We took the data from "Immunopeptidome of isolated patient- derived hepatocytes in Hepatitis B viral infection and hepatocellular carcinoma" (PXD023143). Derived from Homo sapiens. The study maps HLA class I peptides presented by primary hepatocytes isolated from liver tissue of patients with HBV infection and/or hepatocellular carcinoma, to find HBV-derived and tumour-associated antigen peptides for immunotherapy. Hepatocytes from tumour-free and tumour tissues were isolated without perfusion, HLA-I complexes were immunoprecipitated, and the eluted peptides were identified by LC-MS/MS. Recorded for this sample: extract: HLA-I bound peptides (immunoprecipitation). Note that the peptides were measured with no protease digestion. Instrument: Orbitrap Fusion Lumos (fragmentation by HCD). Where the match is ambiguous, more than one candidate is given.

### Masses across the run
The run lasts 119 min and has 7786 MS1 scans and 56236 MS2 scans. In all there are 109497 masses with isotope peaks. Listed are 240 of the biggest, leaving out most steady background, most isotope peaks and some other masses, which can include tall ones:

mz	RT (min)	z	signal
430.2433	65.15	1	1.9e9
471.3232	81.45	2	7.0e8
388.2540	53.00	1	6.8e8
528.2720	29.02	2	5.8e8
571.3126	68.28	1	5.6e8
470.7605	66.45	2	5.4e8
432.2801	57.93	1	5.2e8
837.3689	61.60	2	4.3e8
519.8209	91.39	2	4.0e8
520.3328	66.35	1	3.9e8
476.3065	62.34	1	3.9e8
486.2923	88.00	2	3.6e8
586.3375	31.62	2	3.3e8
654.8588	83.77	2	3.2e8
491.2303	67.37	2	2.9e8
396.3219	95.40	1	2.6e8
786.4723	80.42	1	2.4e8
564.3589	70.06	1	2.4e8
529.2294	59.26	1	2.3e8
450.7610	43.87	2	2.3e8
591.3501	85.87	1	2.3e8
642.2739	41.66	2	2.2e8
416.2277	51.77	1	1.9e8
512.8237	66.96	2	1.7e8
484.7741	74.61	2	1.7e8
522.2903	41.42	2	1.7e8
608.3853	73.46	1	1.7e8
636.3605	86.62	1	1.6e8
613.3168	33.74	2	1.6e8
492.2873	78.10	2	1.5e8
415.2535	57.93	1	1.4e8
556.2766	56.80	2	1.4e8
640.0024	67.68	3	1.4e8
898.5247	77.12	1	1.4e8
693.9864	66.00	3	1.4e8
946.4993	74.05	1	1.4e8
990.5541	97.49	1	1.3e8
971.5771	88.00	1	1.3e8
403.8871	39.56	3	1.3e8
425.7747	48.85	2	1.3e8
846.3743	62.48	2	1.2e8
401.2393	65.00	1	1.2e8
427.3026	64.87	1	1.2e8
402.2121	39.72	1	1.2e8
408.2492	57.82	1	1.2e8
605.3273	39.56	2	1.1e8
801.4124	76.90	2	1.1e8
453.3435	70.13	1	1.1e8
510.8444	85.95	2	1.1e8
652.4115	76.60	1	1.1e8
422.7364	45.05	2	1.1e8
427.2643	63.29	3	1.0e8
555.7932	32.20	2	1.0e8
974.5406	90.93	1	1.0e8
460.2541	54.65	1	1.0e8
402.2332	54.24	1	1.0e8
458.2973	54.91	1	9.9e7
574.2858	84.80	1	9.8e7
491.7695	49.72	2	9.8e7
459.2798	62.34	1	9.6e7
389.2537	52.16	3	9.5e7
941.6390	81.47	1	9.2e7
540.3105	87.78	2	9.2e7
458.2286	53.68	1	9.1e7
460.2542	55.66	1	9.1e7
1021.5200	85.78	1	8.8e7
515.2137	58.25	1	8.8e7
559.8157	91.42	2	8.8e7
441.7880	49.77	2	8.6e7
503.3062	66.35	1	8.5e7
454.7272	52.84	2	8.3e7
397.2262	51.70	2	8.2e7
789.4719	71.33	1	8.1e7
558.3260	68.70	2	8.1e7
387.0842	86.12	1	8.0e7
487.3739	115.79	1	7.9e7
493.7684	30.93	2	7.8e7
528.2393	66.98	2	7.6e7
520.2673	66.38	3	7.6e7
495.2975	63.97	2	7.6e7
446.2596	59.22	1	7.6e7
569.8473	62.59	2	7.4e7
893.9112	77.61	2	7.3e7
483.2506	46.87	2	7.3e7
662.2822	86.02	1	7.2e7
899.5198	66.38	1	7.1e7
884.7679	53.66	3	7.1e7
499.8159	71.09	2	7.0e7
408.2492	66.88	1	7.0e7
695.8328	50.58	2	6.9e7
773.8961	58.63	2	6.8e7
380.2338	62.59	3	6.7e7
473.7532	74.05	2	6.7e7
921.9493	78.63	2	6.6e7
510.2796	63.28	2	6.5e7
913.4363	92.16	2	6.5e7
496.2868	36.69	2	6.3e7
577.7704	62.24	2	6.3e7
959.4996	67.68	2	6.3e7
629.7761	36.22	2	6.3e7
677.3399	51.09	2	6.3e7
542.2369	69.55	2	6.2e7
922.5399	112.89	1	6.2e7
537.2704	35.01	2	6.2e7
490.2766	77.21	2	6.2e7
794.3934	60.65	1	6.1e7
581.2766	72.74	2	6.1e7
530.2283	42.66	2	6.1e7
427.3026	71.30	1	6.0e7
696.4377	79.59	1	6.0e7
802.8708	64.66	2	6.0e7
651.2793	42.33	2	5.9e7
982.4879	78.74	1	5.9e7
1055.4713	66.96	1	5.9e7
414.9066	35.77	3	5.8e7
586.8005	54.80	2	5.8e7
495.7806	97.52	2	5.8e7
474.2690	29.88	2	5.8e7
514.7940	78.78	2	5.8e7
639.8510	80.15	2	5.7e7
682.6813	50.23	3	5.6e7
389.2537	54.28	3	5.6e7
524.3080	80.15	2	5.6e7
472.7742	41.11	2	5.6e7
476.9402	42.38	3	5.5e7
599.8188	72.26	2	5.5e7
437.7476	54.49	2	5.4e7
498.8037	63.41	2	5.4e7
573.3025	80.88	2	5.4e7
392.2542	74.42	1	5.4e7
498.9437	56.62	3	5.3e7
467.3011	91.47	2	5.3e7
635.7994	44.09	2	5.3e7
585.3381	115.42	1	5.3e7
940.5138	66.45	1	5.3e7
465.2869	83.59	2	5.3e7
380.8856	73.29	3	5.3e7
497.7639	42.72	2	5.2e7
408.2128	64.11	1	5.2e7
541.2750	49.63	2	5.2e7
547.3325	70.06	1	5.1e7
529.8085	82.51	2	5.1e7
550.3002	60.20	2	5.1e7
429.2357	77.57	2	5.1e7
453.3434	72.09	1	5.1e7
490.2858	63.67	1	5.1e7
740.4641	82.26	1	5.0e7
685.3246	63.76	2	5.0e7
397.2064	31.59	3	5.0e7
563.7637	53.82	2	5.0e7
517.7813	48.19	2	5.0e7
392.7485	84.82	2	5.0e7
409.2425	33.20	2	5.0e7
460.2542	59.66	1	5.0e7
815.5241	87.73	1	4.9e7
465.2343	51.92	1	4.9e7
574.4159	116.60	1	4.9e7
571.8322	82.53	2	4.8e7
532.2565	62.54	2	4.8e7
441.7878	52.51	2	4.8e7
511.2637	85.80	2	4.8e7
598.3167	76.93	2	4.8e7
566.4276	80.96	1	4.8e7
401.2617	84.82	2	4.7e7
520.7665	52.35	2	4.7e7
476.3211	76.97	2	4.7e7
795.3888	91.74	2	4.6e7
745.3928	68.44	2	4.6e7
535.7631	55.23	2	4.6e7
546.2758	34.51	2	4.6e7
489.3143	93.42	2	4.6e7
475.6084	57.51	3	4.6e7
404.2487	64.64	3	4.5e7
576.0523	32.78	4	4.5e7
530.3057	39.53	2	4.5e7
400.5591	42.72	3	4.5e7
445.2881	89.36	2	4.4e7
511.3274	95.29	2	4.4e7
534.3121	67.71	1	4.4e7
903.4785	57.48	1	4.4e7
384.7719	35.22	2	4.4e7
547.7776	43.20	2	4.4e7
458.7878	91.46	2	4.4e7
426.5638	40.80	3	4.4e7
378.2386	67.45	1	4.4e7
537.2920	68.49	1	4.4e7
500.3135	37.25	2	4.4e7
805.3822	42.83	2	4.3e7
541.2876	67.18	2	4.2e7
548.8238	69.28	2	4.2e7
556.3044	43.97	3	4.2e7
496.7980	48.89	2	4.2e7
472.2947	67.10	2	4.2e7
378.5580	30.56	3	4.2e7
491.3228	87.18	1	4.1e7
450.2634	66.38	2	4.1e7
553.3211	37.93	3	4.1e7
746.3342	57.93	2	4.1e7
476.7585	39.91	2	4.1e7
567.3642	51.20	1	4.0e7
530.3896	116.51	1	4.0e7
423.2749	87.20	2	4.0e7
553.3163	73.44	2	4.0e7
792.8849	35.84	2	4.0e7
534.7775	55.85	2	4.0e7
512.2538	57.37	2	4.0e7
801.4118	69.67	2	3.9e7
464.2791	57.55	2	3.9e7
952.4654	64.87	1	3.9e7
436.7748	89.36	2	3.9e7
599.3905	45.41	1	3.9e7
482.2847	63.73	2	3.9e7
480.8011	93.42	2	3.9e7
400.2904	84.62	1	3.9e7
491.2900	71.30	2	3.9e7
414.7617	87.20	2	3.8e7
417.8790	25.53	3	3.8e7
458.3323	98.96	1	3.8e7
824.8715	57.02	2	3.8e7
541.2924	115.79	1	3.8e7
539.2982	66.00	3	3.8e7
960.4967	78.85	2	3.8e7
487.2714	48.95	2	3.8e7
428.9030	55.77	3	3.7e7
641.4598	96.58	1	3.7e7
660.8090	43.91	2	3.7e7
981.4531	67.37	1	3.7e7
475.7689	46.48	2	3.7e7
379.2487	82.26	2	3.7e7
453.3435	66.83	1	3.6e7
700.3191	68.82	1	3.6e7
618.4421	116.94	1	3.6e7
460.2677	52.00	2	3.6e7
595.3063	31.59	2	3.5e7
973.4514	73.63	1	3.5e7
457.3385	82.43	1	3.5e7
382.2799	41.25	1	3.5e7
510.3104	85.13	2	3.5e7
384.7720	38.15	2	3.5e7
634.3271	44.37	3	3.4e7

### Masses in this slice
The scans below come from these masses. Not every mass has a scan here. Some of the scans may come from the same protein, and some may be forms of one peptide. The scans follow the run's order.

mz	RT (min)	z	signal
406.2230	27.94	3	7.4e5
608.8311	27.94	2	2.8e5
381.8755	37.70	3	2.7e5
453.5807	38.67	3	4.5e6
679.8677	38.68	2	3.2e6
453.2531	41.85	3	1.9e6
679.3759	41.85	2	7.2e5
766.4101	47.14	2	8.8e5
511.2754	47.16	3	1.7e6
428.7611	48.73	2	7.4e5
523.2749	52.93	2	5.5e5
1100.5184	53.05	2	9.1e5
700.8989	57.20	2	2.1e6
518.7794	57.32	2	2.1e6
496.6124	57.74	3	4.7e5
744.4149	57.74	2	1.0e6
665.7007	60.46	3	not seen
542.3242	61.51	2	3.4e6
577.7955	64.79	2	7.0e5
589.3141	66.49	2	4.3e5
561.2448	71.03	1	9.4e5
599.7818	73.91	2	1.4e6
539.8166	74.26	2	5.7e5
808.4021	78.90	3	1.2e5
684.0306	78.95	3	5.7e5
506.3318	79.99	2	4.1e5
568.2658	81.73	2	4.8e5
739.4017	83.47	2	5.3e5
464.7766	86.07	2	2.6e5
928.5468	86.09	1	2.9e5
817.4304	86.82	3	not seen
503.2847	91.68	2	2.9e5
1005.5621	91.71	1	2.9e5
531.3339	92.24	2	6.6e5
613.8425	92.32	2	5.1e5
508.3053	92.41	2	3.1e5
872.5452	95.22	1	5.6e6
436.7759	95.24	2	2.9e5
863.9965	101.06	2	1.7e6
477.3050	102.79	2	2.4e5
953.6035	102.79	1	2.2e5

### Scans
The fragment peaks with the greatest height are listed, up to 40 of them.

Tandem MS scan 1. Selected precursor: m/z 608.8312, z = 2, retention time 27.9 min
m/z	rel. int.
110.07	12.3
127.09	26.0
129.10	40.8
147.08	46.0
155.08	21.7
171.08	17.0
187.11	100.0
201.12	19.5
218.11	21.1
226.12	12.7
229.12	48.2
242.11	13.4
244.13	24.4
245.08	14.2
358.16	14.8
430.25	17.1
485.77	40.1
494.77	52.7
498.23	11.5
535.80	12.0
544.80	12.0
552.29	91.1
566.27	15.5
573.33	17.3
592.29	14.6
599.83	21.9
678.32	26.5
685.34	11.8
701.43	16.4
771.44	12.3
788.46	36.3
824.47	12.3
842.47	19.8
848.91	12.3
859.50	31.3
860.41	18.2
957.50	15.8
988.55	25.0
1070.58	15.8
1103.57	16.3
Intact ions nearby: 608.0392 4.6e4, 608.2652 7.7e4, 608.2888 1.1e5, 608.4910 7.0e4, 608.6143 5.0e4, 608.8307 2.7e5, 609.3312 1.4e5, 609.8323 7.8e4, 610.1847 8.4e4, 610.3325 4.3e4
Explained peaks: 147.08 [y1 +Q] | 218.11 [y2 +A] | 573.33 [y5 +KLN] | 701.43 [y6 +K] | 788.46 [y7 +S] | 859.50 [y8 +A] | 430.25 [y8^2] | 988.55 [y9 +E] | 494.77 [y9^2] | 1103.57 [y10 +D] | 552.29 [y10^2] | 229.12 [b2 +ID] | 358.16 [b3 +E] | 1070.58 [b10] | 535.80 [b10^2] | 771.44 [y7-NH3] | 842.47 [y8-NH3] | 485.77 [y9-H2O^2] | 201.12 [a2] | 599.83 [parent-H2O^2] | 245.08 [int DE]
Candidates, best first:
  IDEASKKLNAQ, near certain

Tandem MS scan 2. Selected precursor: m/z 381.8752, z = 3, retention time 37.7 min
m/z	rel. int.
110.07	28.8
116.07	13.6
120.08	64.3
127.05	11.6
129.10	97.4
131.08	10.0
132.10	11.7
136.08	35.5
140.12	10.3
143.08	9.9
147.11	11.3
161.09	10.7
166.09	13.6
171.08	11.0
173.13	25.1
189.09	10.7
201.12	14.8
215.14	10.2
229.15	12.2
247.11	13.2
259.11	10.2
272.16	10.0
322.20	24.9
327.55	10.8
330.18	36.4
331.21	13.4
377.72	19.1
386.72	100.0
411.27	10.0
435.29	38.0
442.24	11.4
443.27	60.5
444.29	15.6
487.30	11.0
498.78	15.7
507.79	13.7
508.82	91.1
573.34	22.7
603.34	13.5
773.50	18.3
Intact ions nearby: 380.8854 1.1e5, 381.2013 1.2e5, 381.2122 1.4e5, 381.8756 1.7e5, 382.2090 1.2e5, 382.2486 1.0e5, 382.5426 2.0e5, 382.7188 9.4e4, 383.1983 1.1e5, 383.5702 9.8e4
Explained peaks: 132.10 [y1 +L] | 487.30 [y4 +AQR] | 322.20 [y5^2 +R] | 386.72 [y6^2 +E] | 443.27 [y7^2 +L] | 507.79 [y8^2 +E] | 377.72 [y6-H2O^2] | 498.78 [y8-H2O^2]
Candidates, best first:
  EELERAQRL, near certain

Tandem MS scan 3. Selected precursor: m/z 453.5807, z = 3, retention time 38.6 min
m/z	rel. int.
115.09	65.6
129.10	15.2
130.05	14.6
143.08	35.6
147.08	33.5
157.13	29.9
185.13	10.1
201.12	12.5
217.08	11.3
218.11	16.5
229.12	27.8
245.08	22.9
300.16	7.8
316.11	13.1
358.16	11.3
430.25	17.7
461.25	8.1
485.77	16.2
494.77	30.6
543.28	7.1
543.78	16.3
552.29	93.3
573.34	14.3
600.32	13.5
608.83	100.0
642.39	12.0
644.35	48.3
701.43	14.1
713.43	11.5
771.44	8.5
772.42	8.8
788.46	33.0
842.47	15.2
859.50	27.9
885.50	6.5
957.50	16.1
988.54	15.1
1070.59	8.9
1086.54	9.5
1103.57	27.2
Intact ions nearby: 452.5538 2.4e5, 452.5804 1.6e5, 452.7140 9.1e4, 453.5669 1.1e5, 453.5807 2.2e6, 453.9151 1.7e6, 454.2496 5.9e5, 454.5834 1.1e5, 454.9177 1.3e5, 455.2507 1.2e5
Against scan 1, the neutral mass is about 142.07 Da heavier. Recurring here: scan 1's y6, y7, y8, y8^2, y9, y9^2, y10 and y10^2.
Explained peaks: 147.08 [y1 +Q] | 218.11 [y2 +A] | 573.34 [y5 +KLN] | 701.43 [y6 +K] | 788.46 [y7 +S] | 859.50 [y8 +A] | 430.25 [y8^2] | 988.54 [y9 +E] | 494.77 [y9^2] | 1103.57 [y10 +D] | 552.29 [y10^2] | 608.83 [y11^2 +I] | 644.35 [y12^2 +A] | 143.08 [b2 +AA] | 130.05 [y1-NH3] | 771.44 [y7-NH3] | 842.47 [y8-NH3] | 485.77 [y9-H2O^2] | 1086.54 [y10-NH3] | 543.28 [y10-H2O^2] | 543.78 [y10-NH3^2] | 600.32 [y11-NH3^2] | 115.09 [a2] | 157.13 [int AI-CO] | 185.13 [int AI] | 201.12 [int ID-CO] | 217.08 [int DE-CO] | 229.12 [int ID] | 245.08 [int DE] | 300.16 [int AID] | 316.11 [int DEA] | 358.16 [int IDE]
Candidates, best first:
  AAIDEASKKLNAQ, near certain

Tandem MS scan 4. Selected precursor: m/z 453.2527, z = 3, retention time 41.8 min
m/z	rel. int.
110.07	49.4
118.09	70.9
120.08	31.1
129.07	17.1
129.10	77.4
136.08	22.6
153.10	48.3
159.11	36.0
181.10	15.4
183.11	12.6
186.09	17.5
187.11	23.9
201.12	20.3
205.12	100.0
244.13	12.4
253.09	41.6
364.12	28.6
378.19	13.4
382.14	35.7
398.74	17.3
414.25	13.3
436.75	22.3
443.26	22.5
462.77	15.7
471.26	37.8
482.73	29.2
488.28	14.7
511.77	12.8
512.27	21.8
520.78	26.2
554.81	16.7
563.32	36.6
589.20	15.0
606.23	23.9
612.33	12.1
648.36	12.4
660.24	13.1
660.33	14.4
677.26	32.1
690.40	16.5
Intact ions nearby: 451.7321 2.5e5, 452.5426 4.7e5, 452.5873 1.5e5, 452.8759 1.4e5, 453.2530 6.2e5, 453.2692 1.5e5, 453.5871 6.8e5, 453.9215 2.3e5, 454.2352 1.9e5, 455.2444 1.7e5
Explained peaks: 118.09 [y1 +V] | 205.12 [y2 +S] | 244.13 [b2 +KD] | 471.26 [b4 +NI] | 520.78 [b10^2] | 187.11 [y2-H2O] | 511.77 [b10-H2O^2] | 512.27 [b10-NH3^2] | 443.26 [a4]
Candidates, best first:
  KDNIKAGQQGLSV, very likely

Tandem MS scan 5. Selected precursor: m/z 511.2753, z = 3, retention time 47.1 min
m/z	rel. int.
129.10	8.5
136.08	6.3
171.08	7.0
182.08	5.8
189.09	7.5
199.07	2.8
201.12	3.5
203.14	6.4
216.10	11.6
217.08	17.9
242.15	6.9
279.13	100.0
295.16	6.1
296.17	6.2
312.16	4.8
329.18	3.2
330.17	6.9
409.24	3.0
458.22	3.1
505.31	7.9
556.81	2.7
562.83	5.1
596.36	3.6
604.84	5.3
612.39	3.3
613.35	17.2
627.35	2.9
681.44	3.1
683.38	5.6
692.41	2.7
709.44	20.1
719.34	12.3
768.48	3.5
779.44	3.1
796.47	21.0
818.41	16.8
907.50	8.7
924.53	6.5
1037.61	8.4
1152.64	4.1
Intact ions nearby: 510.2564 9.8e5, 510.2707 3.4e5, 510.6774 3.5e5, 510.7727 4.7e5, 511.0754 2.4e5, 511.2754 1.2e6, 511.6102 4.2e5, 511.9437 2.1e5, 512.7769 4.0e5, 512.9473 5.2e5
Explained peaks: 182.08 [y1 +Y] | 279.13 [y2 +P] | 217.08 [b2 +TD] | 330.17 [b3 +L] | 458.22 [b4 +Q] | 627.35 [b12^2] | 199.07 [b2-H2O] | 312.16 [b3-H2O] | 189.09 [a2] | 216.10 [int QS] | 242.15 [int LQ] | 329.18 [int LQS] | 596.36 [int PKKGNA] | 136.08 [imm. Y]
Candidates, best first:
  TDLQSPKKGNAIPY, very likely

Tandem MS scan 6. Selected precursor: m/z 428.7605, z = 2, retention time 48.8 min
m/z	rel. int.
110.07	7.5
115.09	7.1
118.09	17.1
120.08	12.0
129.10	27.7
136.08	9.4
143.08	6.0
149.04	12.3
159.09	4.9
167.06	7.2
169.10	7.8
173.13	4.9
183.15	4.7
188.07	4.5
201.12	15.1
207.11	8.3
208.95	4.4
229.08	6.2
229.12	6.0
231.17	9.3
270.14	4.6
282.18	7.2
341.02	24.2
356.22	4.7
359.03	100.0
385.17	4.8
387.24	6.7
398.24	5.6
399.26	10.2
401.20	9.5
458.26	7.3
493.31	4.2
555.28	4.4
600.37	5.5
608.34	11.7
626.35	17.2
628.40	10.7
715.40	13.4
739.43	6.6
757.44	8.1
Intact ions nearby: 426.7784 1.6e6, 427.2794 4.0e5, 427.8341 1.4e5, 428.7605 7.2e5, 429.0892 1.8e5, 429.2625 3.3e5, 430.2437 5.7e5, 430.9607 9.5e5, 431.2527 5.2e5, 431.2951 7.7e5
Explained peaks: 118.09 [y1 +V] | 231.17 [y2 +L] | 399.26 [y4 +PA] | 628.40 [y6 +KT] | 757.44 [y7 +E] | 229.12 [b2 +VE] | 458.26 [b4 +KT] | 626.35 [b6 +PA] | 739.43 [b7 +L] | 608.34 [b6-H2O] | 201.12 [a2] | 270.14 [int TPA] | 282.18 [int PAL] | 398.24 [int KTPA]
Candidates, best first:
  VEKTPALV, near certain

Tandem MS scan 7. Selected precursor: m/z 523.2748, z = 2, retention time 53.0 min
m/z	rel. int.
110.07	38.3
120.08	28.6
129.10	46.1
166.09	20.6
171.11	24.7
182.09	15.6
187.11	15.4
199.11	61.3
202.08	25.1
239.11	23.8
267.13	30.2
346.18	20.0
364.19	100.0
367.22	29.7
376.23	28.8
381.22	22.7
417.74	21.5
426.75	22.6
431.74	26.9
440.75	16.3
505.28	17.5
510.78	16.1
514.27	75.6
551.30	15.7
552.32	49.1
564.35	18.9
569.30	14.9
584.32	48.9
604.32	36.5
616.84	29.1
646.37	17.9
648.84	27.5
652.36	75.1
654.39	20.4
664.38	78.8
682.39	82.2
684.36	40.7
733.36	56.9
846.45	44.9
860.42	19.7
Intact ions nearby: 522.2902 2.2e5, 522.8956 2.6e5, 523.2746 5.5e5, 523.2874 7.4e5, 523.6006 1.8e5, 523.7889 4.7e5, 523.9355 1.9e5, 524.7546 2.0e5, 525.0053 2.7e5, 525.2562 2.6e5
Explained peaks: 604.32 [y5] | 733.36 [y6 +E] | 846.45 [y7 +I] | 182.09 [b2-H2O] | 514.27 [parent-H2O^2]
Candidates, best first:
  QAIETARAW, very likely

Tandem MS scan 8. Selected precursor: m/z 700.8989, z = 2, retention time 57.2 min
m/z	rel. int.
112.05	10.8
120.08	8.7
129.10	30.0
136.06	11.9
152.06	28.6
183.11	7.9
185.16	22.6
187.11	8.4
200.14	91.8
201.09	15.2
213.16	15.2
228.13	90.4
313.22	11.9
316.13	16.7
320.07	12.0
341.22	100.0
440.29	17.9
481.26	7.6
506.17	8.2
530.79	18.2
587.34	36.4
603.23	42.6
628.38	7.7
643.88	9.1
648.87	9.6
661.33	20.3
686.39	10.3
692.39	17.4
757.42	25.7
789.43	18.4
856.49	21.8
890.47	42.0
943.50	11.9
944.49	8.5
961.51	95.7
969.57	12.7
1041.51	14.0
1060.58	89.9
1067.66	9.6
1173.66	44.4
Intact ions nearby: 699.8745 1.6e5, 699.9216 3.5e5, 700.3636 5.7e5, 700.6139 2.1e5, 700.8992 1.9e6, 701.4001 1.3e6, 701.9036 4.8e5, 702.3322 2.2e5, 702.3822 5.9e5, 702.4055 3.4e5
Explained peaks: 661.33 [y5] | 789.43 [y6 +K] | 890.47 [y7 +T] | 961.51 [y8 +A] | 481.26 [y8^2] | 1060.58 [y9 +V] | 530.79 [y9^2] | 1173.66 [y10 +L] | 587.34 [y10^2] | 643.88 [y11^2 +L] | 228.13 [b2 +NL] | 341.22 [b3 +L] | 440.29 [b4 +V] | 1067.66 [b10] | 316.13 [y2-H2O] | 943.50 [y8-H2O] | 944.49 [y8-NH3] | 200.14 [a2] | 313.22 [a3] | 692.39 [parent-NH3^2] | 185.16 [int LV-CO] | 213.16 [int LV]
Candidates, best first:
  NLLVATKKAQEW, near certain

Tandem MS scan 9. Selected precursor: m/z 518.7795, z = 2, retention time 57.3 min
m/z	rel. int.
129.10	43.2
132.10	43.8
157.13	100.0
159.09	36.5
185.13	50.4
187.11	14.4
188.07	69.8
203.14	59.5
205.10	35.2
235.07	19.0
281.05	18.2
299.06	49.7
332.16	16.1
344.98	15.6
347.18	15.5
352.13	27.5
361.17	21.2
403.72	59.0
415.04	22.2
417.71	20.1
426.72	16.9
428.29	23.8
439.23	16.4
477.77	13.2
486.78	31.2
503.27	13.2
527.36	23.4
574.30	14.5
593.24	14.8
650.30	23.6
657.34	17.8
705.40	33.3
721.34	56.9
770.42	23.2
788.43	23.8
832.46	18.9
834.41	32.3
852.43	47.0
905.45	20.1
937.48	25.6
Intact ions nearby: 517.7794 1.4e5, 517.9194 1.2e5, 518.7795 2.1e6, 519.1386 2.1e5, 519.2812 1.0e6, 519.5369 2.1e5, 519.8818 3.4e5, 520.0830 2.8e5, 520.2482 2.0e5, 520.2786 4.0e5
Explained peaks: 205.10 [y1 +W] | 352.13 [y2 +M[+15.9949]] | 937.48 [y8] | 187.11 [b2 +VS] | 428.29 [b4 +KI] | 527.36 [b5 +V] | 832.46 [b8 +ASM[+15.9949]] | 486.78 [parent-CH4SO^2] | 159.09 [imm. W]
Candidates, best first:
  VSKIVASM[+15.9949]W, near certain

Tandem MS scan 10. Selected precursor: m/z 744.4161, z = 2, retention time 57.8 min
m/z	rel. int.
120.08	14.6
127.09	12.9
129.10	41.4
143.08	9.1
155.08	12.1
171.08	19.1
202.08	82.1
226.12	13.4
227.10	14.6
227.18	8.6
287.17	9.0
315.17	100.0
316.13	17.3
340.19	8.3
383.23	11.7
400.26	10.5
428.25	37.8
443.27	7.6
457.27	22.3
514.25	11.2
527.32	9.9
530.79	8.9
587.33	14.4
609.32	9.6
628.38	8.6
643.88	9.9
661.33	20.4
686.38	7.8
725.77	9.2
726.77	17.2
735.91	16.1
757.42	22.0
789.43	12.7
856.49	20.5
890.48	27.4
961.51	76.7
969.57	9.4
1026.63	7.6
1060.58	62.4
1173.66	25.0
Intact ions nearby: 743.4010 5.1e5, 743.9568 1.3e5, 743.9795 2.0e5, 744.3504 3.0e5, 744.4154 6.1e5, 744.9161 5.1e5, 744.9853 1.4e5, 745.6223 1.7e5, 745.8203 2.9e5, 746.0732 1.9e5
Compared with scan 8, this peptide measures about 87.03 Da heavier. Shared peaks include that scan's y6, y7, y8, y9, y9^2, y10, y10^2 and y11^2. Moved by the same mass: that scan's b2 to 315.17 (b3 here), b3 to 428.25 (b4 here), b4 to 527.32 (b5 here).
Explained peaks: 661.33 [y5] | 789.43 [y6 +K] | 890.48 [y7 +T] | 961.51 [y8 +A] | 1060.58 [y9 +V] | 530.79 [y9^2] | 1173.66 [y10 +L] | 587.33 [y10^2] | 643.88 [y11^2 +L] | 202.08 [b2 +SN] | 315.17 [b3 +L] | 428.25 [b4 +L] | 527.32 [b5 +V] | 1026.63 [b10] | 316.13 [y2-H2O] | 287.17 [a3] | 400.26 [a4] | 227.18 [int LL]
Candidates, best first:
  SNLLVATKKAQEW, near certain

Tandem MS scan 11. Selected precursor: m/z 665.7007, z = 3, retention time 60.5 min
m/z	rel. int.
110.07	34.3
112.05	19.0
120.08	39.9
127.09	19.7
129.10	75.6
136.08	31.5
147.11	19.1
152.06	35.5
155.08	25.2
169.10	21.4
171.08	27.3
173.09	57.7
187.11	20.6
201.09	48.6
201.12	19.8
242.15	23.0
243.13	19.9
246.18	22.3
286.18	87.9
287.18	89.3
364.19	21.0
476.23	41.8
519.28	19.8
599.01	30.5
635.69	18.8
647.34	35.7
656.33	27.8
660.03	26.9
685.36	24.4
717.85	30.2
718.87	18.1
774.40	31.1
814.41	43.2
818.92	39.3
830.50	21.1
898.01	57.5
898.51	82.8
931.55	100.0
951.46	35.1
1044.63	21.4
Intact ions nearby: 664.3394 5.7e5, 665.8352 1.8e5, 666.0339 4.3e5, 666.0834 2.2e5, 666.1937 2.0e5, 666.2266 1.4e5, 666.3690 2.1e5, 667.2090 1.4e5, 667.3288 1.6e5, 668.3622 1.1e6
Explained peaks: 147.11 [y1 +K] | 246.18 [y2 +V] | 830.50 [y8] | 931.55 [y9 +T] | 1044.63 [y10 +I] | 898.01 [y17^2] | 599.01 [y17^3] | 201.09 [b2 +AE] | 814.41 [b8] | 951.46 [b9 +H] | 476.23 [b9^2] | 818.92 [b16^2] | 129.10 [y1-H2O] | 717.85 [b14-H2O^2] | 774.40 [b15-H2O^2] | 173.09 [a2] | 660.03 [parent-NH3^3] | 286.18 [int ATL] | 110.07 [imm. H] | 898.51 [y17^2 isotope]
Candidates, best first:
  AESGNKVQHITDATLAIVK, very likely

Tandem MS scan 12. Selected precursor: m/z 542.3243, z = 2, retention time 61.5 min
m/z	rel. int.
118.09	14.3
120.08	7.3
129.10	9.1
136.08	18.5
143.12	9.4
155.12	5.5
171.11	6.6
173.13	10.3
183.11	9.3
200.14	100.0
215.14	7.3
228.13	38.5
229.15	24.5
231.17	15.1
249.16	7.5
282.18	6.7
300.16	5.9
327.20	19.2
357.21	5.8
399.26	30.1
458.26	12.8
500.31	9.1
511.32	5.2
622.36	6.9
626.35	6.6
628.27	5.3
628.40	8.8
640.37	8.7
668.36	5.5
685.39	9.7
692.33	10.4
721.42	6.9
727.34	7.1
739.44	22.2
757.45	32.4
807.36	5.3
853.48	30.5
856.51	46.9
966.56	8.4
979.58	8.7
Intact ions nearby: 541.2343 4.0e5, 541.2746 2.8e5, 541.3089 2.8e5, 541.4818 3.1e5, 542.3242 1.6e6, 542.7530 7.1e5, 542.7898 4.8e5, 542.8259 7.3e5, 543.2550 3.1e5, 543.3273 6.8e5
Compared with scan 6, this peptide measures about 227.13 Da heavier. Shared peaks include that scan's y1, y2, y4, y6 and y7. Moved by the same mass: scan 6's b4 to 685.39 (b6 here), b6 to 853.48 (b8 here), b7 to 966.56 (b9 here).
Explained peaks: 118.09 [y1 +V] | 231.17 [y2 +L] | 399.26 [y4 +PA] | 500.31 [y5 +T] | 628.40 [y6 +K] | 757.45 [y7 +E] | 856.51 [y8 +V] | 228.13 [b2 +NL] | 327.20 [b3 +V] | 685.39 [b6 +EKT] | 853.48 [b8 +PA] | 966.56 [b9 +L] | 739.44 [y7-H2O] | 668.36 [b6-NH3] | 200.14 [a2] | 282.18 [int PAL] | 357.21 [int VEK] | 458.26 [int VEKT]
Candidates, best first:
  NLVEKTPALV, near certain

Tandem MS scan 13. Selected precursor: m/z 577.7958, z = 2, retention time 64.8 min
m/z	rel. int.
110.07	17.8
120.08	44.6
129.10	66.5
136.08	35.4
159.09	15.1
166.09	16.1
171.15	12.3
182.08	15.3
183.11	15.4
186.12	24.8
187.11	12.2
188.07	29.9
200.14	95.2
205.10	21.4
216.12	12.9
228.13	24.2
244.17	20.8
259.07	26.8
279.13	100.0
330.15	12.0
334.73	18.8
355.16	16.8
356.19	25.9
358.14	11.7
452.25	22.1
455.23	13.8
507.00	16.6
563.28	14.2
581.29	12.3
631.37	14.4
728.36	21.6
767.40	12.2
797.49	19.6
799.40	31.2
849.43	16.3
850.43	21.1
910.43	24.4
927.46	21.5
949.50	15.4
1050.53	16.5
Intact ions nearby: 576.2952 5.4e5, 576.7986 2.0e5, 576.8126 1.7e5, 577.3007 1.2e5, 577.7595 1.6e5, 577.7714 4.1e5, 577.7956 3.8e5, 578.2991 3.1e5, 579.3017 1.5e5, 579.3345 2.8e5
Explained peaks: 166.09 [y1 +F] | 452.25 [y4 +GKT] | 581.29 [y5 +E] | 728.36 [y6 +F] | 799.40 [y7 +A] | 927.46 [y8 +Q] | 228.13 [b2 +NL] | 356.19 [b3 +Q] | 563.28 [y5-H2O] | 910.43 [y8-NH3] | 455.23 [y8-H2O^2] | 200.14 [a2] | 120.08 [imm. F]
Candidates, best first:
  NLQAFEGKTF, near certain

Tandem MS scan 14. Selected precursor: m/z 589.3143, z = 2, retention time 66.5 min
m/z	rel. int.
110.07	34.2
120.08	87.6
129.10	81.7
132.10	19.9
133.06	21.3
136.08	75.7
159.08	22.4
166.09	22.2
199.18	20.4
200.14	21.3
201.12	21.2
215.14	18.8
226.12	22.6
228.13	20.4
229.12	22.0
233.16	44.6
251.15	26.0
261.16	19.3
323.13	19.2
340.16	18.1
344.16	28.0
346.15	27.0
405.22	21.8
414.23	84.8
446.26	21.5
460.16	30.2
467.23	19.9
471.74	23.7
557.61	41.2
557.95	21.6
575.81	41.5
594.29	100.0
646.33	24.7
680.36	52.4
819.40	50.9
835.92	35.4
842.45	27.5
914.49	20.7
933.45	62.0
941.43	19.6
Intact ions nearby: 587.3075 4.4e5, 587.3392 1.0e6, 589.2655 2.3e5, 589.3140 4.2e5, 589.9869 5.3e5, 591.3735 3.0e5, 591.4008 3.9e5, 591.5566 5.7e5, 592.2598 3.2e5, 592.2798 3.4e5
Explained peaks: -
Candidates, best first: no confident match

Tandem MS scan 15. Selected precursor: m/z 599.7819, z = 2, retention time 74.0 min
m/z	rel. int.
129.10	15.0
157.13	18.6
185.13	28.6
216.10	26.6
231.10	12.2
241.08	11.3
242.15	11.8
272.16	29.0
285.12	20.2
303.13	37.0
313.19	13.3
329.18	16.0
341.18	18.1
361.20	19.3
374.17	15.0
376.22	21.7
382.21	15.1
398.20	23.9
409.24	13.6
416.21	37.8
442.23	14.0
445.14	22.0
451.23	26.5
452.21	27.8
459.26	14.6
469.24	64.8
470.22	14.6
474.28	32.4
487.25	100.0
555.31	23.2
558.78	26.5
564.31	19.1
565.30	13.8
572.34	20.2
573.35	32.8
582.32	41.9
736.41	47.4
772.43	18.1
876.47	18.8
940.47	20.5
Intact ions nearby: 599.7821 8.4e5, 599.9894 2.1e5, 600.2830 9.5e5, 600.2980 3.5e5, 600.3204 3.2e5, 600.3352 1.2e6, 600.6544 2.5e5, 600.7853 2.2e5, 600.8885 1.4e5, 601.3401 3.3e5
Explained peaks: 361.20 [y2 +RW] | 474.28 [y3 +L] | 573.35 [y4 +V] | 736.41 [y5 +Y] | 442.23 [y6^2 +M[+15.9949]] | 940.47 [y7 +G] | 876.47 [y7-CH4SO] | 241.08 [b2-H2O] | 445.14 [b4-H2O] | 231.10 [a2]
Candidates, best first:
  EEGM[+15.9949]YVLRW, near certain

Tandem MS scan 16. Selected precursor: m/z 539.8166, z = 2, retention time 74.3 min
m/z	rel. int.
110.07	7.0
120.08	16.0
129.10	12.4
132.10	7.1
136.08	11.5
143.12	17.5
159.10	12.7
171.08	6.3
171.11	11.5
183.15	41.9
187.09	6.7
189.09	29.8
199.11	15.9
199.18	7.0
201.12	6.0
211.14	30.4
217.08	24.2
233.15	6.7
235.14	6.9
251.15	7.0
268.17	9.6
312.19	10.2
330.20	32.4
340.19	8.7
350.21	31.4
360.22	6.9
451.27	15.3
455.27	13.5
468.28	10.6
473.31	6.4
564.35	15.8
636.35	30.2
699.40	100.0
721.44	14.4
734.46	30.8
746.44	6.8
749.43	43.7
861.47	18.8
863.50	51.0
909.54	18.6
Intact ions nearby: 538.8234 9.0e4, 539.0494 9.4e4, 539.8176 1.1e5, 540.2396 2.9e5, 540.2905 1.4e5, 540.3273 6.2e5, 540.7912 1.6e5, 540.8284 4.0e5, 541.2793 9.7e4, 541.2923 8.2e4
Explained peaks: 132.10 [y1 +I] | 233.15 [y2 +T] | 330.20 [y3 +P] | 251.15 [b2 +HL] | 451.27 [b4 +LS] | 636.35 [b6 +GQ] | 749.43 [b7 +L] | 312.19 [y3-H2O] | 721.44 [a7] | 110.07 [imm. H]
Candidates, best first:
  HLLSGQLPTI, near certain

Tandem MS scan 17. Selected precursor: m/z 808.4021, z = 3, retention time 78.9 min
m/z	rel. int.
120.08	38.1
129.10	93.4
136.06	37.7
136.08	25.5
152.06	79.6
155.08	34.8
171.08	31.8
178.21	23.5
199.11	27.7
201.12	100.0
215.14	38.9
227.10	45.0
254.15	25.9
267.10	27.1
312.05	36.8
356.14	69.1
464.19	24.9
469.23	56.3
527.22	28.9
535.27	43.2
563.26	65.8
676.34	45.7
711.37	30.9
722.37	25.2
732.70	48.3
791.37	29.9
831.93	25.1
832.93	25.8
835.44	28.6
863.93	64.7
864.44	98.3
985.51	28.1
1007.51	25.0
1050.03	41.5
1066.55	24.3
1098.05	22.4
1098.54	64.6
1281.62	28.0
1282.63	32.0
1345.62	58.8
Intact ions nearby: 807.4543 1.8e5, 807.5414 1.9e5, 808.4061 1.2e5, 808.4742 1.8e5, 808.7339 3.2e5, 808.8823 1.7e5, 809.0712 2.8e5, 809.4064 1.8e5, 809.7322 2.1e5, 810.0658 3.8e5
Explained peaks: 527.22 [y4] | 1345.62 [y11] | 863.93 [y15^2] | 1098.05 [y19^2] | 201.12 [a2] | 120.08 [imm. F] | 136.08 [imm. Y] | 864.44 [y15^2 isotope]
Candidates, best first:
  DLPEELPGVKPFTRGPYPTM[+15.9949]Y, toss-up

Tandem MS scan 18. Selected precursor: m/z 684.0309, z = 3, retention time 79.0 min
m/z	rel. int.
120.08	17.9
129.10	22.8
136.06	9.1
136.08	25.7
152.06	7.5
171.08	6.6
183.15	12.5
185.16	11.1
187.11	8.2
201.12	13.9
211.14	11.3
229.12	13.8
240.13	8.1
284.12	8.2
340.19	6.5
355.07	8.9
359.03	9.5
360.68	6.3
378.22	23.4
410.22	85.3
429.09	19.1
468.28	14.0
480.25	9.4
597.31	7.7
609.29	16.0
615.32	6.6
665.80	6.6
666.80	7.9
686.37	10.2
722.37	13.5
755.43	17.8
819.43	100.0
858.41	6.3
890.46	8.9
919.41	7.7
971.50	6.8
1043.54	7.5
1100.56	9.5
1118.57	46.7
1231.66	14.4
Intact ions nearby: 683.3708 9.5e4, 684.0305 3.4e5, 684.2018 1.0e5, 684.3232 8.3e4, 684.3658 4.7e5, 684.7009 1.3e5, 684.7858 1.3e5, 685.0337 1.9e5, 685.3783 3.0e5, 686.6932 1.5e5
Explained peaks: 480.25 [y4] | 609.29 [y5 +E] | 722.37 [y6 +L] | 819.43 [y7 +P] | 410.22 [y7^2] | 229.12 [b2 +VE] | 686.37 [b6] | 1118.57 [b10] | 1231.66 [b11 +I] | 187.11 [y2-H2O] | 755.43 [y7-CH4SO] | 378.22 [y7-CH4SO^2] | 1043.54 [b9-H2O] | 1100.56 [b10-H2O] | 201.12 [a2] | 183.15 [int IP-CO] | 211.14 [int IP] | 340.19 [int PLE] | 468.28 [int PLEK] | 615.32 [int PLEKM[+15.9949]] | 120.08 [imm. F]
Candidates, best first:
  VEDTKILFDGIPLEKM[+15.9949]SV, very likely

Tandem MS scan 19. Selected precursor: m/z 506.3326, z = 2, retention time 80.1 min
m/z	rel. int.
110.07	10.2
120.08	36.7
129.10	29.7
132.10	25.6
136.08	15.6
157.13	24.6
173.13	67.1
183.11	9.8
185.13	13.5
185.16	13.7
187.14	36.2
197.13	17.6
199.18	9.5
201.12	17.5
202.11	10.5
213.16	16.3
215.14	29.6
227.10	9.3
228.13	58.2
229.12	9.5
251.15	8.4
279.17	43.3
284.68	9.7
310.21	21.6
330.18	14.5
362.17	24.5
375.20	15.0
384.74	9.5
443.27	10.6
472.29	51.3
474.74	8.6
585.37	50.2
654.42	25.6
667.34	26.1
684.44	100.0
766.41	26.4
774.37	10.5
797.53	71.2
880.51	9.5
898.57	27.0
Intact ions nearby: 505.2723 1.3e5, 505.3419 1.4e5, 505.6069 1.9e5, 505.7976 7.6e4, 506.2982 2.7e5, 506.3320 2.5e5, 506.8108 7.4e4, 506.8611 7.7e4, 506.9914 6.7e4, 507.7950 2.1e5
Explained peaks: 132.10 [y1 +L] | 472.29 [y4 +PRS] | 585.37 [y5 +I] | 684.44 [y6 +V] | 797.53 [y7 +I] | 898.57 [y8 +T] | 215.14 [b2 +IT] | 201.12 [y2-H2O] | 228.13 [y4-NH3^2] | 197.13 [b2-H2O] | 310.21 [b3-H2O] | 187.14 [a2] | 185.16 [int IV-CO] | 213.16 [int IV]
Candidates, best first:
  ITIVIPRSL, very likely

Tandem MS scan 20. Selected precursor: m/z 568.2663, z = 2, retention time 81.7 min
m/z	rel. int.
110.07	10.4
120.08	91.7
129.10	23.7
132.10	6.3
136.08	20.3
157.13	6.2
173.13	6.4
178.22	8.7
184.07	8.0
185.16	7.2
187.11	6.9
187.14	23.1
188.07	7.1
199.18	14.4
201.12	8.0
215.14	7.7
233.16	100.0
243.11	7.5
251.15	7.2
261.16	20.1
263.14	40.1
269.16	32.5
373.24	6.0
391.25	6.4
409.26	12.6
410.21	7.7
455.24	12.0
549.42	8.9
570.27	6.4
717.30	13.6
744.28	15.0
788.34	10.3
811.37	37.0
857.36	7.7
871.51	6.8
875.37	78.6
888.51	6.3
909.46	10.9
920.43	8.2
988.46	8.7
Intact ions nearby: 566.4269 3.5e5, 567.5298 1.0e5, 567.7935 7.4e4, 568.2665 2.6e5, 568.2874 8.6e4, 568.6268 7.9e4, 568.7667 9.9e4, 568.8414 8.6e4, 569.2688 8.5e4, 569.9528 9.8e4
Explained peaks: 132.10 [y1 +L] | 269.16 [y2 +H] | 455.24 [y3 +W] | 570.27 [y4 +D] | 717.30 [y5 +M[+15.9949]] | 788.34 [y6 +A] | 875.37 [y7 +S] | 988.46 [y8 +L] | 261.16 [b2 +FL] | 251.15 [y2-H2O] | 811.37 [y7-CH4SO] | 857.36 [y7-H2O] | 233.16 [a2] | 173.13 [int LS-CO] | 201.12 [int LS] | 110.07 [imm. H] | 120.08 [imm. F]
Candidates, best first:
  FLSAM[+15.9949]DWHL, near certain

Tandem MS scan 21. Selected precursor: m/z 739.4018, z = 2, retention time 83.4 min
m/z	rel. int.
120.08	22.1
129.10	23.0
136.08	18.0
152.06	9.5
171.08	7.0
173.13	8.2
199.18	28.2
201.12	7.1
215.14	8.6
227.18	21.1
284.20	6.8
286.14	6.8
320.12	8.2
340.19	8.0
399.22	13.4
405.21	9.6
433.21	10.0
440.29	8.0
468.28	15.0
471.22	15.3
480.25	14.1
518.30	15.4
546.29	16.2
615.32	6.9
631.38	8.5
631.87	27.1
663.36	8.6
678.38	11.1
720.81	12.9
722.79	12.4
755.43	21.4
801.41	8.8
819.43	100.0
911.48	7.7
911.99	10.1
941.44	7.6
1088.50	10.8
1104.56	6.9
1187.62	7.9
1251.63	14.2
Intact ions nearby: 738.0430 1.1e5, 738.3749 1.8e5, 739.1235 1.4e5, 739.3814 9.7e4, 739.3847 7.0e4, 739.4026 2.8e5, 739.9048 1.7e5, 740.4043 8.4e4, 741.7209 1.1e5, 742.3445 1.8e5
Relative to scan 18, this peptide measures about 572.28 Da lighter. The peaks in common include scan 18's y4 and y7. Shifted by that mass: that scan's b10 to 546.29 (b5 here).
Explained peaks: 480.25 [y4] | 819.43 [y7 +PLE] | 1104.56 [y10 +DGI] | 1251.63 [y11 +F] | 227.18 [b2 +IL] | 546.29 [b5 +FDG] | 755.43 [y7-CH4SO] | 801.41 [y7-H2O] | 1187.62 [y11-CH4SO] | 199.18 [a2] | 518.30 [a5] | 286.14 [int DGI] | 320.12 [int FDG] | 340.19 [int PLE] | 433.21 [int LFDG] | 468.28 [int PLEK] | 615.32 [int PLEKM[+15.9949]] | 120.08 [imm. F]
Candidates, best first:
  ILFDGIPLEKM[+15.9949]SV, very likely

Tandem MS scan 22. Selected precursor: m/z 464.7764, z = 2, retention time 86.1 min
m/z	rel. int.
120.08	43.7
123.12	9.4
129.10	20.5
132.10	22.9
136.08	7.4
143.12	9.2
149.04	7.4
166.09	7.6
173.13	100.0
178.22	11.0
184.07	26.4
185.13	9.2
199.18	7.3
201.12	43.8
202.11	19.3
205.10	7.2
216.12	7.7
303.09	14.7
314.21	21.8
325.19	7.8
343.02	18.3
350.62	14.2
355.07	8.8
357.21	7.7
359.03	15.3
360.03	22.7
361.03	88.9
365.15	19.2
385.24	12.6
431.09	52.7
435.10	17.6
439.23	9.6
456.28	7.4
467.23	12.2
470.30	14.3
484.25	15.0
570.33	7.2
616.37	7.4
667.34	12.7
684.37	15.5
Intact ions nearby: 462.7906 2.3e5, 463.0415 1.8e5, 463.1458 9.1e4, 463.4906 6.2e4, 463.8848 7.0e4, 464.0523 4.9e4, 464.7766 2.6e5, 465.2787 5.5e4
Explained peaks: 132.10 [y1 +L] | 201.12 [b2 +SL] | 314.21 [b3 +L] | 385.24 [b4 +A] | 456.28 [b5 +A] | 570.33 [b6 +N] | 684.37 [b7 +N] | 667.34 [b7-NH3] | 173.13 [a2]
Candidates, best first:
  SLLAANNLL, near certain

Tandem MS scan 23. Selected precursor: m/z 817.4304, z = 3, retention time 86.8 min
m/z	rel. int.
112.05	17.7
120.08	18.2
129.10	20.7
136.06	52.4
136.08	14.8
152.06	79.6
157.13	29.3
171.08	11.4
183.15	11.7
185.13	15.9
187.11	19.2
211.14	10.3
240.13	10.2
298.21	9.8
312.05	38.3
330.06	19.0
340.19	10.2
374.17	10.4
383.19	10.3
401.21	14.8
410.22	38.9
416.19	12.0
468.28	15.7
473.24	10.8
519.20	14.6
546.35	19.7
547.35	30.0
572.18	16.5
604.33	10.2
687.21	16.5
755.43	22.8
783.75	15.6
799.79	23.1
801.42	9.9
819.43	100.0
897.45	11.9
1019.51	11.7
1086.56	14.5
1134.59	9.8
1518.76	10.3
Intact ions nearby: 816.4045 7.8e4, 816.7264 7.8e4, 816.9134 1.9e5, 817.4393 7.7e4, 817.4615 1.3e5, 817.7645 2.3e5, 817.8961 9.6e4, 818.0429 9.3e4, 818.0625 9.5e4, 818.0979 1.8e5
Against scan 18, the neutral mass is about 400.20 Da heavier. Shared peaks include scan 18's y7 and y7^2. Moved by the same mass: scan 18's b6 to 1086.56 (b10 here), b10 to 1518.76 (b14 here).
Explained peaks: 819.43 [y7] | 410.22 [y7^2] | 185.13 [b2 +AI] | 401.21 [b4 +DT] | 1086.56 [b10] | 1518.76 [b14] | 187.11 [y2-H2O] | 755.43 [y7-CH4SO] | 801.42 [y7-H2O] | 383.19 [b4-H2O] | 157.13 [a2] | 340.19 [int PLE] | 468.28 [int PLEK] | 120.08 [imm. F]
Candidates, best first:
  AIDTVEDTKILFDGIPLEKM[+15.9949]SV, toss-up

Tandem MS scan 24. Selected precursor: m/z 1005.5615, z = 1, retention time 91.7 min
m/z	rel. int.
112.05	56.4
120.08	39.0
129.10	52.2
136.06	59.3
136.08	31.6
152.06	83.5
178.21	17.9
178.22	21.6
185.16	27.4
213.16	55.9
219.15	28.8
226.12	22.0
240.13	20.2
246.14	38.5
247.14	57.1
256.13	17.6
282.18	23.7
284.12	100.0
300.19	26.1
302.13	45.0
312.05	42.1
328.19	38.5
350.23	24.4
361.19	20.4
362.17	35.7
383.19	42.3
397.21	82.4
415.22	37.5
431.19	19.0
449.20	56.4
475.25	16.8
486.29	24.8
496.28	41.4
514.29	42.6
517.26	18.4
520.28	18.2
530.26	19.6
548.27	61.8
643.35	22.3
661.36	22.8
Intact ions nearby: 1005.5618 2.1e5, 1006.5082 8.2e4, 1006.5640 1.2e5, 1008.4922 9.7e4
Explained peaks: 246.14 [y2 +NL] | 213.16 [b2 +IV] | 328.19 [b3 +D] | 415.22 [b4 +S] | 514.29 [b5 +V] | 661.36 [b6 +F] | 475.25 [y4-NH3] | 397.21 [b4-H2O] | 496.28 [b5-H2O] | 643.35 [b6-H2O] | 185.16 [a2] | 300.19 [a3] | 486.29 [a5] | 284.12 [int VDS-H2O] | 302.13 [int VDS] | 361.19 [int FVN] | 449.20 [int DSVF] | 120.08 [imm. F]
Candidates, best first:
  IVDSVFVNL, near certain

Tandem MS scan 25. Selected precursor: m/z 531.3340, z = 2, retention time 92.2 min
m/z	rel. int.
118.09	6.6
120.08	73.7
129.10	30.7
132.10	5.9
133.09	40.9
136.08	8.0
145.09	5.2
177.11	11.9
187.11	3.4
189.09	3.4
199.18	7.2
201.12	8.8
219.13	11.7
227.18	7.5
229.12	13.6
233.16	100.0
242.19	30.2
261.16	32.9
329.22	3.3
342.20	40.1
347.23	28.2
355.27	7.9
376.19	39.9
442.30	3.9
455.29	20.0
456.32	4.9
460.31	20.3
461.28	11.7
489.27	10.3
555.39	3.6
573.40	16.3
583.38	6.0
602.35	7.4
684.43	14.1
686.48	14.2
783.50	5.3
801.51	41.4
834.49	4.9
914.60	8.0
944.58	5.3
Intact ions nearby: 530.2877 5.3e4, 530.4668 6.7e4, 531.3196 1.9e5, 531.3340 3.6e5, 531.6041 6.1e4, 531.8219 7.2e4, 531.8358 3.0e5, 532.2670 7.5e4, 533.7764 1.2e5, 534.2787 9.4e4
Explained peaks: 118.09 [y1 +V] | 219.13 [y2 +T] | 347.23 [y3 +K] | 460.31 [y4 +L] | 573.40 [y5 +I] | 686.48 [y6 +I] | 801.51 [y7 +D] | 914.60 [y8 +L] | 261.16 [b2 +FL] | 376.19 [b3 +D] | 489.27 [b4 +I] | 602.35 [b5 +I] | 944.58 [b8 +LKT] | 201.12 [y2-H2O] | 329.22 [y3-H2O] | 442.30 [y4-H2O] | 555.39 [y5-H2O] | 783.50 [y7-H2O] | 233.16 [a2] | 461.28 [a4] | 199.18 [int II-CO] | 227.18 [int II] | 229.12 [int LD] | 242.19 [int LK] | 342.20 [int LDI] | 355.27 [int ILK] | 455.29 [int LDII] | 456.32 [int ILKT] | 120.08 [imm. F]
Candidates, best first:
  FLDIILKTV, near certain

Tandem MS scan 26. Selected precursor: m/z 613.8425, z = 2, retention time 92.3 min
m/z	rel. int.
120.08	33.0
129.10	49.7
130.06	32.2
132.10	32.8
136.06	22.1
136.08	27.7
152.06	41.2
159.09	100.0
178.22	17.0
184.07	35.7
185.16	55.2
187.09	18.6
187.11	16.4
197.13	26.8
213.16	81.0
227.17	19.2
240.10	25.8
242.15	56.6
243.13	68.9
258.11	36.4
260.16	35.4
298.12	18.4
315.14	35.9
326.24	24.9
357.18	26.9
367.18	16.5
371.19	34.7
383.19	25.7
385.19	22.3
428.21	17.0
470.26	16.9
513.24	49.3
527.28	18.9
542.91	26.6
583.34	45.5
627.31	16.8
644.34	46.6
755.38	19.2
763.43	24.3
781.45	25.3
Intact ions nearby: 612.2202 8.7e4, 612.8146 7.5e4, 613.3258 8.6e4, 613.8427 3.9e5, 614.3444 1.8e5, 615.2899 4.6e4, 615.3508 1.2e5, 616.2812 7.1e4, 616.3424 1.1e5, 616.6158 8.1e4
Explained peaks: 132.10 [y1 +L] | 260.16 [y2 +Q] | 644.34 [y5 +PTW] | 213.16 [b2 +VL] | 326.24 [b3 +L] | 583.34 [b5 +EQ] | 781.45 [b7 +PT] | 242.15 [y2-H2O] | 243.13 [y2-NH3] | 627.31 [y5-NH3] | 755.38 [y6-NH3] | 763.43 [b7-H2O] | 185.16 [a2] | 227.17 [int LL] | 240.10 [int EQ-H2O] | 258.11 [int EQ] | 315.14 [int WQ] | 367.18 [int PTW-H2O] | 371.19 [int LEQ] | 385.19 [int PTW] | 513.24 [int QPTW] | 159.09 [imm. W]
Candidates, best first:
  VLLEQPTWQL, near certain

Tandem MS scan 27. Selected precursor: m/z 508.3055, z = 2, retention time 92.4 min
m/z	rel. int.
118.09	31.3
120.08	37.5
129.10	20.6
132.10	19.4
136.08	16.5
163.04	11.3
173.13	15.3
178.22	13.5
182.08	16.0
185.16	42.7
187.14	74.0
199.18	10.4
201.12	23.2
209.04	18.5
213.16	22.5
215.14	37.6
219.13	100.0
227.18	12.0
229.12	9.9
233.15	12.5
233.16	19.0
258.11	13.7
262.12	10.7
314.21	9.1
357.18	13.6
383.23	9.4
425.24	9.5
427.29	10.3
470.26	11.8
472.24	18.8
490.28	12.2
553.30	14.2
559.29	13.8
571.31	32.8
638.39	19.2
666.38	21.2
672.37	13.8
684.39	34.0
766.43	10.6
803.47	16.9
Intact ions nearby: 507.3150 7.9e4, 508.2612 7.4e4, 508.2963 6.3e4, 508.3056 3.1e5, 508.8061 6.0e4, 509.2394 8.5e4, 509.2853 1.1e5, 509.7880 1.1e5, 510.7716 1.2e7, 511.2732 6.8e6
Explained peaks: 132.10 [y1 +L] | 219.13 [y2 +S] | 215.14 [b2 +TL] | 314.21 [b3 +V] | 571.31 [b5 +EQ] | 684.39 [b6 +L] | 201.12 [y2-H2O] | 427.29 [y4-H2O] | 425.24 [b4-H2O] | 553.30 [b5-H2O] | 666.38 [b6-H2O] | 187.14 [a2] | 185.16 [int LV-CO] | 199.18 [int LL-CO] | 213.16 [int LV] | 227.18 [int LL] | 229.12 [int VE] | 258.11 [int EQ] | 357.18 [int VEQ] | 470.26 [int LVEQ]
Candidates, best first:
  TLVEQLLSL, toss-up
  TLQEVLLTV, long shot
The fragments do not clearly separate these candidates.

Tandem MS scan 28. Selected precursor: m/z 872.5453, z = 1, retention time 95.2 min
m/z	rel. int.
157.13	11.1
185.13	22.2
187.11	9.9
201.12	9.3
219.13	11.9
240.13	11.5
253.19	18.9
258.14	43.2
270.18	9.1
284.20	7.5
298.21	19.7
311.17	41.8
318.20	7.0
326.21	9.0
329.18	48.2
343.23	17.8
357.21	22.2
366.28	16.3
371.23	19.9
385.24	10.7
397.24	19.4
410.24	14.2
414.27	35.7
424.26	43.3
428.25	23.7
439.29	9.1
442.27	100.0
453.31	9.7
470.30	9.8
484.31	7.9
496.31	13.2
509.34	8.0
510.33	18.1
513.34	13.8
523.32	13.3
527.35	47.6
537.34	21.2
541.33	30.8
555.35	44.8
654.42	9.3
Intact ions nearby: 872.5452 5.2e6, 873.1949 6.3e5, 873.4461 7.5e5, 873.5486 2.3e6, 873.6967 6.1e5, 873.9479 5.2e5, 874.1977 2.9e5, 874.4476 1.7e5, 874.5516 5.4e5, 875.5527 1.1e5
Explained peaks: 219.13 [y2 +SI] | 318.20 [y3 +V] | 185.13 [b2 +AL] | 298.21 [b3 +L] | 385.24 [b4 +S] | 442.27 [b5 +G] | 555.35 [b6 +I] | 654.42 [b7 +V] | 201.12 [y2-H2O] | 470.30 [y5-H2O] | 424.26 [b5-H2O] | 537.34 [b6-H2O] | 157.13 [a2] | 414.27 [a5] | 527.35 [a6] | 240.13 [int LSG-H2O] | 258.14 [int LSG] | 270.18 [int GIV] | 357.21 [int SGIV] | 371.23 [int LLSG]
Candidates, best first:
  ALLSGIVSI, very likely

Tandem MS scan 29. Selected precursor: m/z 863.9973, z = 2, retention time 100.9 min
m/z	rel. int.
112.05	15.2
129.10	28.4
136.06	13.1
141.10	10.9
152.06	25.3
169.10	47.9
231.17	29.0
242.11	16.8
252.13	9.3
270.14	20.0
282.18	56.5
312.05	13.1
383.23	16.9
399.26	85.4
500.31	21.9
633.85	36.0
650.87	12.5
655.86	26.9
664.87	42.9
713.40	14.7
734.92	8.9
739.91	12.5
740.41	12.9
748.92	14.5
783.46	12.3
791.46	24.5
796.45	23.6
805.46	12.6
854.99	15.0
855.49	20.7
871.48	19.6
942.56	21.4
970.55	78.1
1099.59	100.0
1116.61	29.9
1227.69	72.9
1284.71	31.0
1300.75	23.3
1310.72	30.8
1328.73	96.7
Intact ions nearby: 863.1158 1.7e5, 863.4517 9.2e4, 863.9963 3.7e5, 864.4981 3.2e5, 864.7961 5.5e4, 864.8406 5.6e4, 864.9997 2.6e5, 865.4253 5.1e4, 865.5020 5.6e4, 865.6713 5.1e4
Relative to scan 12, this peptide measures about 643.35 Da heavier. Shared peaks include scan 12's y2, y4 and y5. Moved by the same mass: that scan's b2 to 871.48 (b7 here), b3 to 970.55 (b8 here), b6 to 1328.73 (b11 here).
Explained peaks: 231.17 [y2 +LV] | 399.26 [y4 +PA] | 500.31 [y5 +T] | 242.11 [b2 +[+42.0106]-AQ] | 871.48 [b7] | 970.55 [b8 +V] | 1099.59 [b9 +E] | 1227.69 [b10 +K] | 1328.73 [b11 +T] | 664.87 [b11^2] | 713.40 [b12^2 +P] | 748.92 [b13^2 +A] | 805.46 [b14^2 +L] | 740.41 [y7-NH3] | 1310.72 [b11-H2O] | 655.86 [b11-H2O^2] | 739.91 [b13-H2O^2] | 796.45 [b14-H2O^2] | 942.56 [a8] | 854.99 [parent-H2O^2] | 141.10 [int PA-CO] | 169.10 [int PA] | 252.13 [int TPA-H2O] | 270.14 [int TPA] | 282.18 [int PAL] | 383.23 [int TPAL] | 855.49 [parent-H2O^2 isotope]
Candidates, best first:
  [+42.0106]-AQFVRNLVEKTPALV, near certain

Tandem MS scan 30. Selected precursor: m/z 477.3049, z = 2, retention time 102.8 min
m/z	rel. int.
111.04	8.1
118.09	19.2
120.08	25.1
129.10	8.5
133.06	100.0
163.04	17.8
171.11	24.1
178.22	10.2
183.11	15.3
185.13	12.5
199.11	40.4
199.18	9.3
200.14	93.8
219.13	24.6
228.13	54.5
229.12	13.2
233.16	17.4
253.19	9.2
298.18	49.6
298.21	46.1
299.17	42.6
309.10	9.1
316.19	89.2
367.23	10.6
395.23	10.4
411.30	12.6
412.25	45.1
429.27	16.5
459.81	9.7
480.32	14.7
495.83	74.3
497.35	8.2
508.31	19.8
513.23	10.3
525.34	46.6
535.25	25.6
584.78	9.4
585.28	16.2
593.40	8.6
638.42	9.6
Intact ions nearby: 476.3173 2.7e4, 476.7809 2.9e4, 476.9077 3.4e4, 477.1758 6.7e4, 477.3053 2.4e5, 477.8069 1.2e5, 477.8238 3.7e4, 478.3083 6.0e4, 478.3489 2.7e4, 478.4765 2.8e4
Explained peaks: 118.09 [y1 +V] | 219.13 [y2 +T] | 316.19 [y3 +P] | 429.27 [y4 +L] | 228.13 [b2 +NL] | 299.17 [b3 +A] | 412.25 [b4 +L] | 525.34 [b5 +L] | 638.42 [b6 +L] | 298.18 [y3-H2O] | 395.23 [b4-NH3] | 508.31 [b5-NH3] | 200.14 [a2] | 497.35 [a5] | 171.11 [int PT-CO] | 185.13 [int LA] | 199.11 [int PT] | 298.21 [int LAL] | 411.30 [int LALL]
Candidates, best first:
  NLALLLPTV, near certain

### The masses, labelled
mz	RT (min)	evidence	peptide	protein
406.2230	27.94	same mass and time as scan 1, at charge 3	IDEASKKLNAQ	APOA1 of Bos taurus, a contaminant
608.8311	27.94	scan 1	IDEASKKLNAQ	APOA1 of Bos taurus, a contaminant
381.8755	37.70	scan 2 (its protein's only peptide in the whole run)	EELERAQRL	EVA1A (or a close relative) (rests on one peptide)
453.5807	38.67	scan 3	AAIDEASKKLNAQ	APOA1 of Bos taurus, a contaminant
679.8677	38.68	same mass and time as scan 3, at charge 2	AAIDEASKKLNAQ	APOA1 of Bos taurus, a contaminant
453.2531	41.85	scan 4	KDNIKAGQQGLSV	MMUT
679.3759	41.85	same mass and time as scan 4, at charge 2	KDNIKAGQQGLSV	MMUT
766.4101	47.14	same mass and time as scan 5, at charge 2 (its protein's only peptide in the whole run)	TDLQSPKKGNAIPY	HAO2 (rests on one peptide)
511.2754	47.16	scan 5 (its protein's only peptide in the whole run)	TDLQSPKKGNAIPY	HAO2 (rests on one peptide)
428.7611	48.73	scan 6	VEKTPALV	ATP5MG (or a close relative)
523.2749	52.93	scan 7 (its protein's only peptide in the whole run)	QAIETARAW	UBE2N (or a close relative) (rests on one peptide)
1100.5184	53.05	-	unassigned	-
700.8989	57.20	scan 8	NLLVATKKAQEW	JAK1
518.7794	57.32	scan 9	VSKIVASM[+15.9949]W	TOX2 (or a close relative)
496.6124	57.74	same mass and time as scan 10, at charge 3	SNLLVATKKAQEW	JAK1
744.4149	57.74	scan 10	SNLLVATKKAQEW	JAK1
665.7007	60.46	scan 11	AESGNKVQHITDATLAIVK	AGK
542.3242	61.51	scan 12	NLVEKTPALV	ATP5MG (or a close relative)
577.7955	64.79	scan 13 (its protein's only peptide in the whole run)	NLQAFEGKTF	OGDHL (rests on one peptide)
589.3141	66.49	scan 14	unassigned	-
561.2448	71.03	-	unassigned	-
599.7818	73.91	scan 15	EEGM[+15.9949]YVLRW	JAK1
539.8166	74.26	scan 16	HLLSGQLPTI	TOX2
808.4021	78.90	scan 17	DLPEELPGVKPFTRGPYPTM[+15.9949]Y (uncertain)	MMUT, if the peptide is right
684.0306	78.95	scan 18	VEDTKILFDGIPLEKM[+15.9949]SV	MMUT
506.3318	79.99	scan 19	ITIVIPRSL	-
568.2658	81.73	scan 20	FLSAM[+15.9949]DWHL	CNPPD1
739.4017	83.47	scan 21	ILFDGIPLEKM[+15.9949]SV	MMUT
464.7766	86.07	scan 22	SLLAANNLL	GRHPR
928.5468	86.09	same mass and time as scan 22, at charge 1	SLLAANNLL	GRHPR
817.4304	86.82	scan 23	AIDTVEDTKILFDGIPLEKM[+15.9949]SV (uncertain)	MMUT, if the peptide is right
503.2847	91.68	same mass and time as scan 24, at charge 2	IVDSVFVNL	VPS13B
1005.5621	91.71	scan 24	IVDSVFVNL	VPS13B
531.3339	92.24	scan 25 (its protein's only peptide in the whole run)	FLDIILKTV	GPCPD1 (rests on one peptide)
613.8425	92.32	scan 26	VLLEQPTWQL	CNPPD1
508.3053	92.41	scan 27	TLVEQLLSL (uncertain)	-
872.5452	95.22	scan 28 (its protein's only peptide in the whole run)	ALLSGIVSI	MTX1 (rests on one peptide)
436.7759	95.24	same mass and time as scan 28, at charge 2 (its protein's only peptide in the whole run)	ALLSGIVSI	MTX1 (rests on one peptide)
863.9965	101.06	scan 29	[+42.0106]-AQFVRNLVEKTPALV	ATP5MG
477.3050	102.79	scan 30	NLALLLPTV	RMDN2
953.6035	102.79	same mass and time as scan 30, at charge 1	NLALLLPTV	RMDN2

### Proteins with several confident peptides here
- Scans 1 and 3: 2 peptides of Apolipoprotein A-I (APOA1, P15497, Bos taurus), a common contaminant. These scans cover residues 253-265 of its 265 residues.
- Scans 4, 18 and 21: 3 peptides of Methylmalonyl-CoA mutase, mitochondrial (MMUT, P22033). These scans cover residues 124-136 and 167-184 of its 750 residues. Scans 17 and 23 may belong here too.
- Scans 6, 12 and 29: 3 peptides of ATP synthase F(0) complex subunit g, mitochondrial (ATP5MG, O75964). These scans cover residues 2-16 of its 103 residues. 2 of the peptides could also come from a close relative.
- Scans 8, 10 and 15: 3 peptides of Tyrosine-protein kinase JAK1 (JAK1, P23458). These scans cover residues 459-467 and 552-564 of its 1154 residues.
- Scans 9 and 16: 2 peptides of TOX high mobility group box family member 2 (TOX2, Q96NM4). These scans cover residues 138-147 and 285-293 of its 488 residues. 1 of the peptides could also come from a close relative.
- Scans 20 and 26: 2 peptides of Protein CNPPD1 (CNPPD1, Q9BV87). These scans cover residues 166-174 and 210-219 of its 410 residues.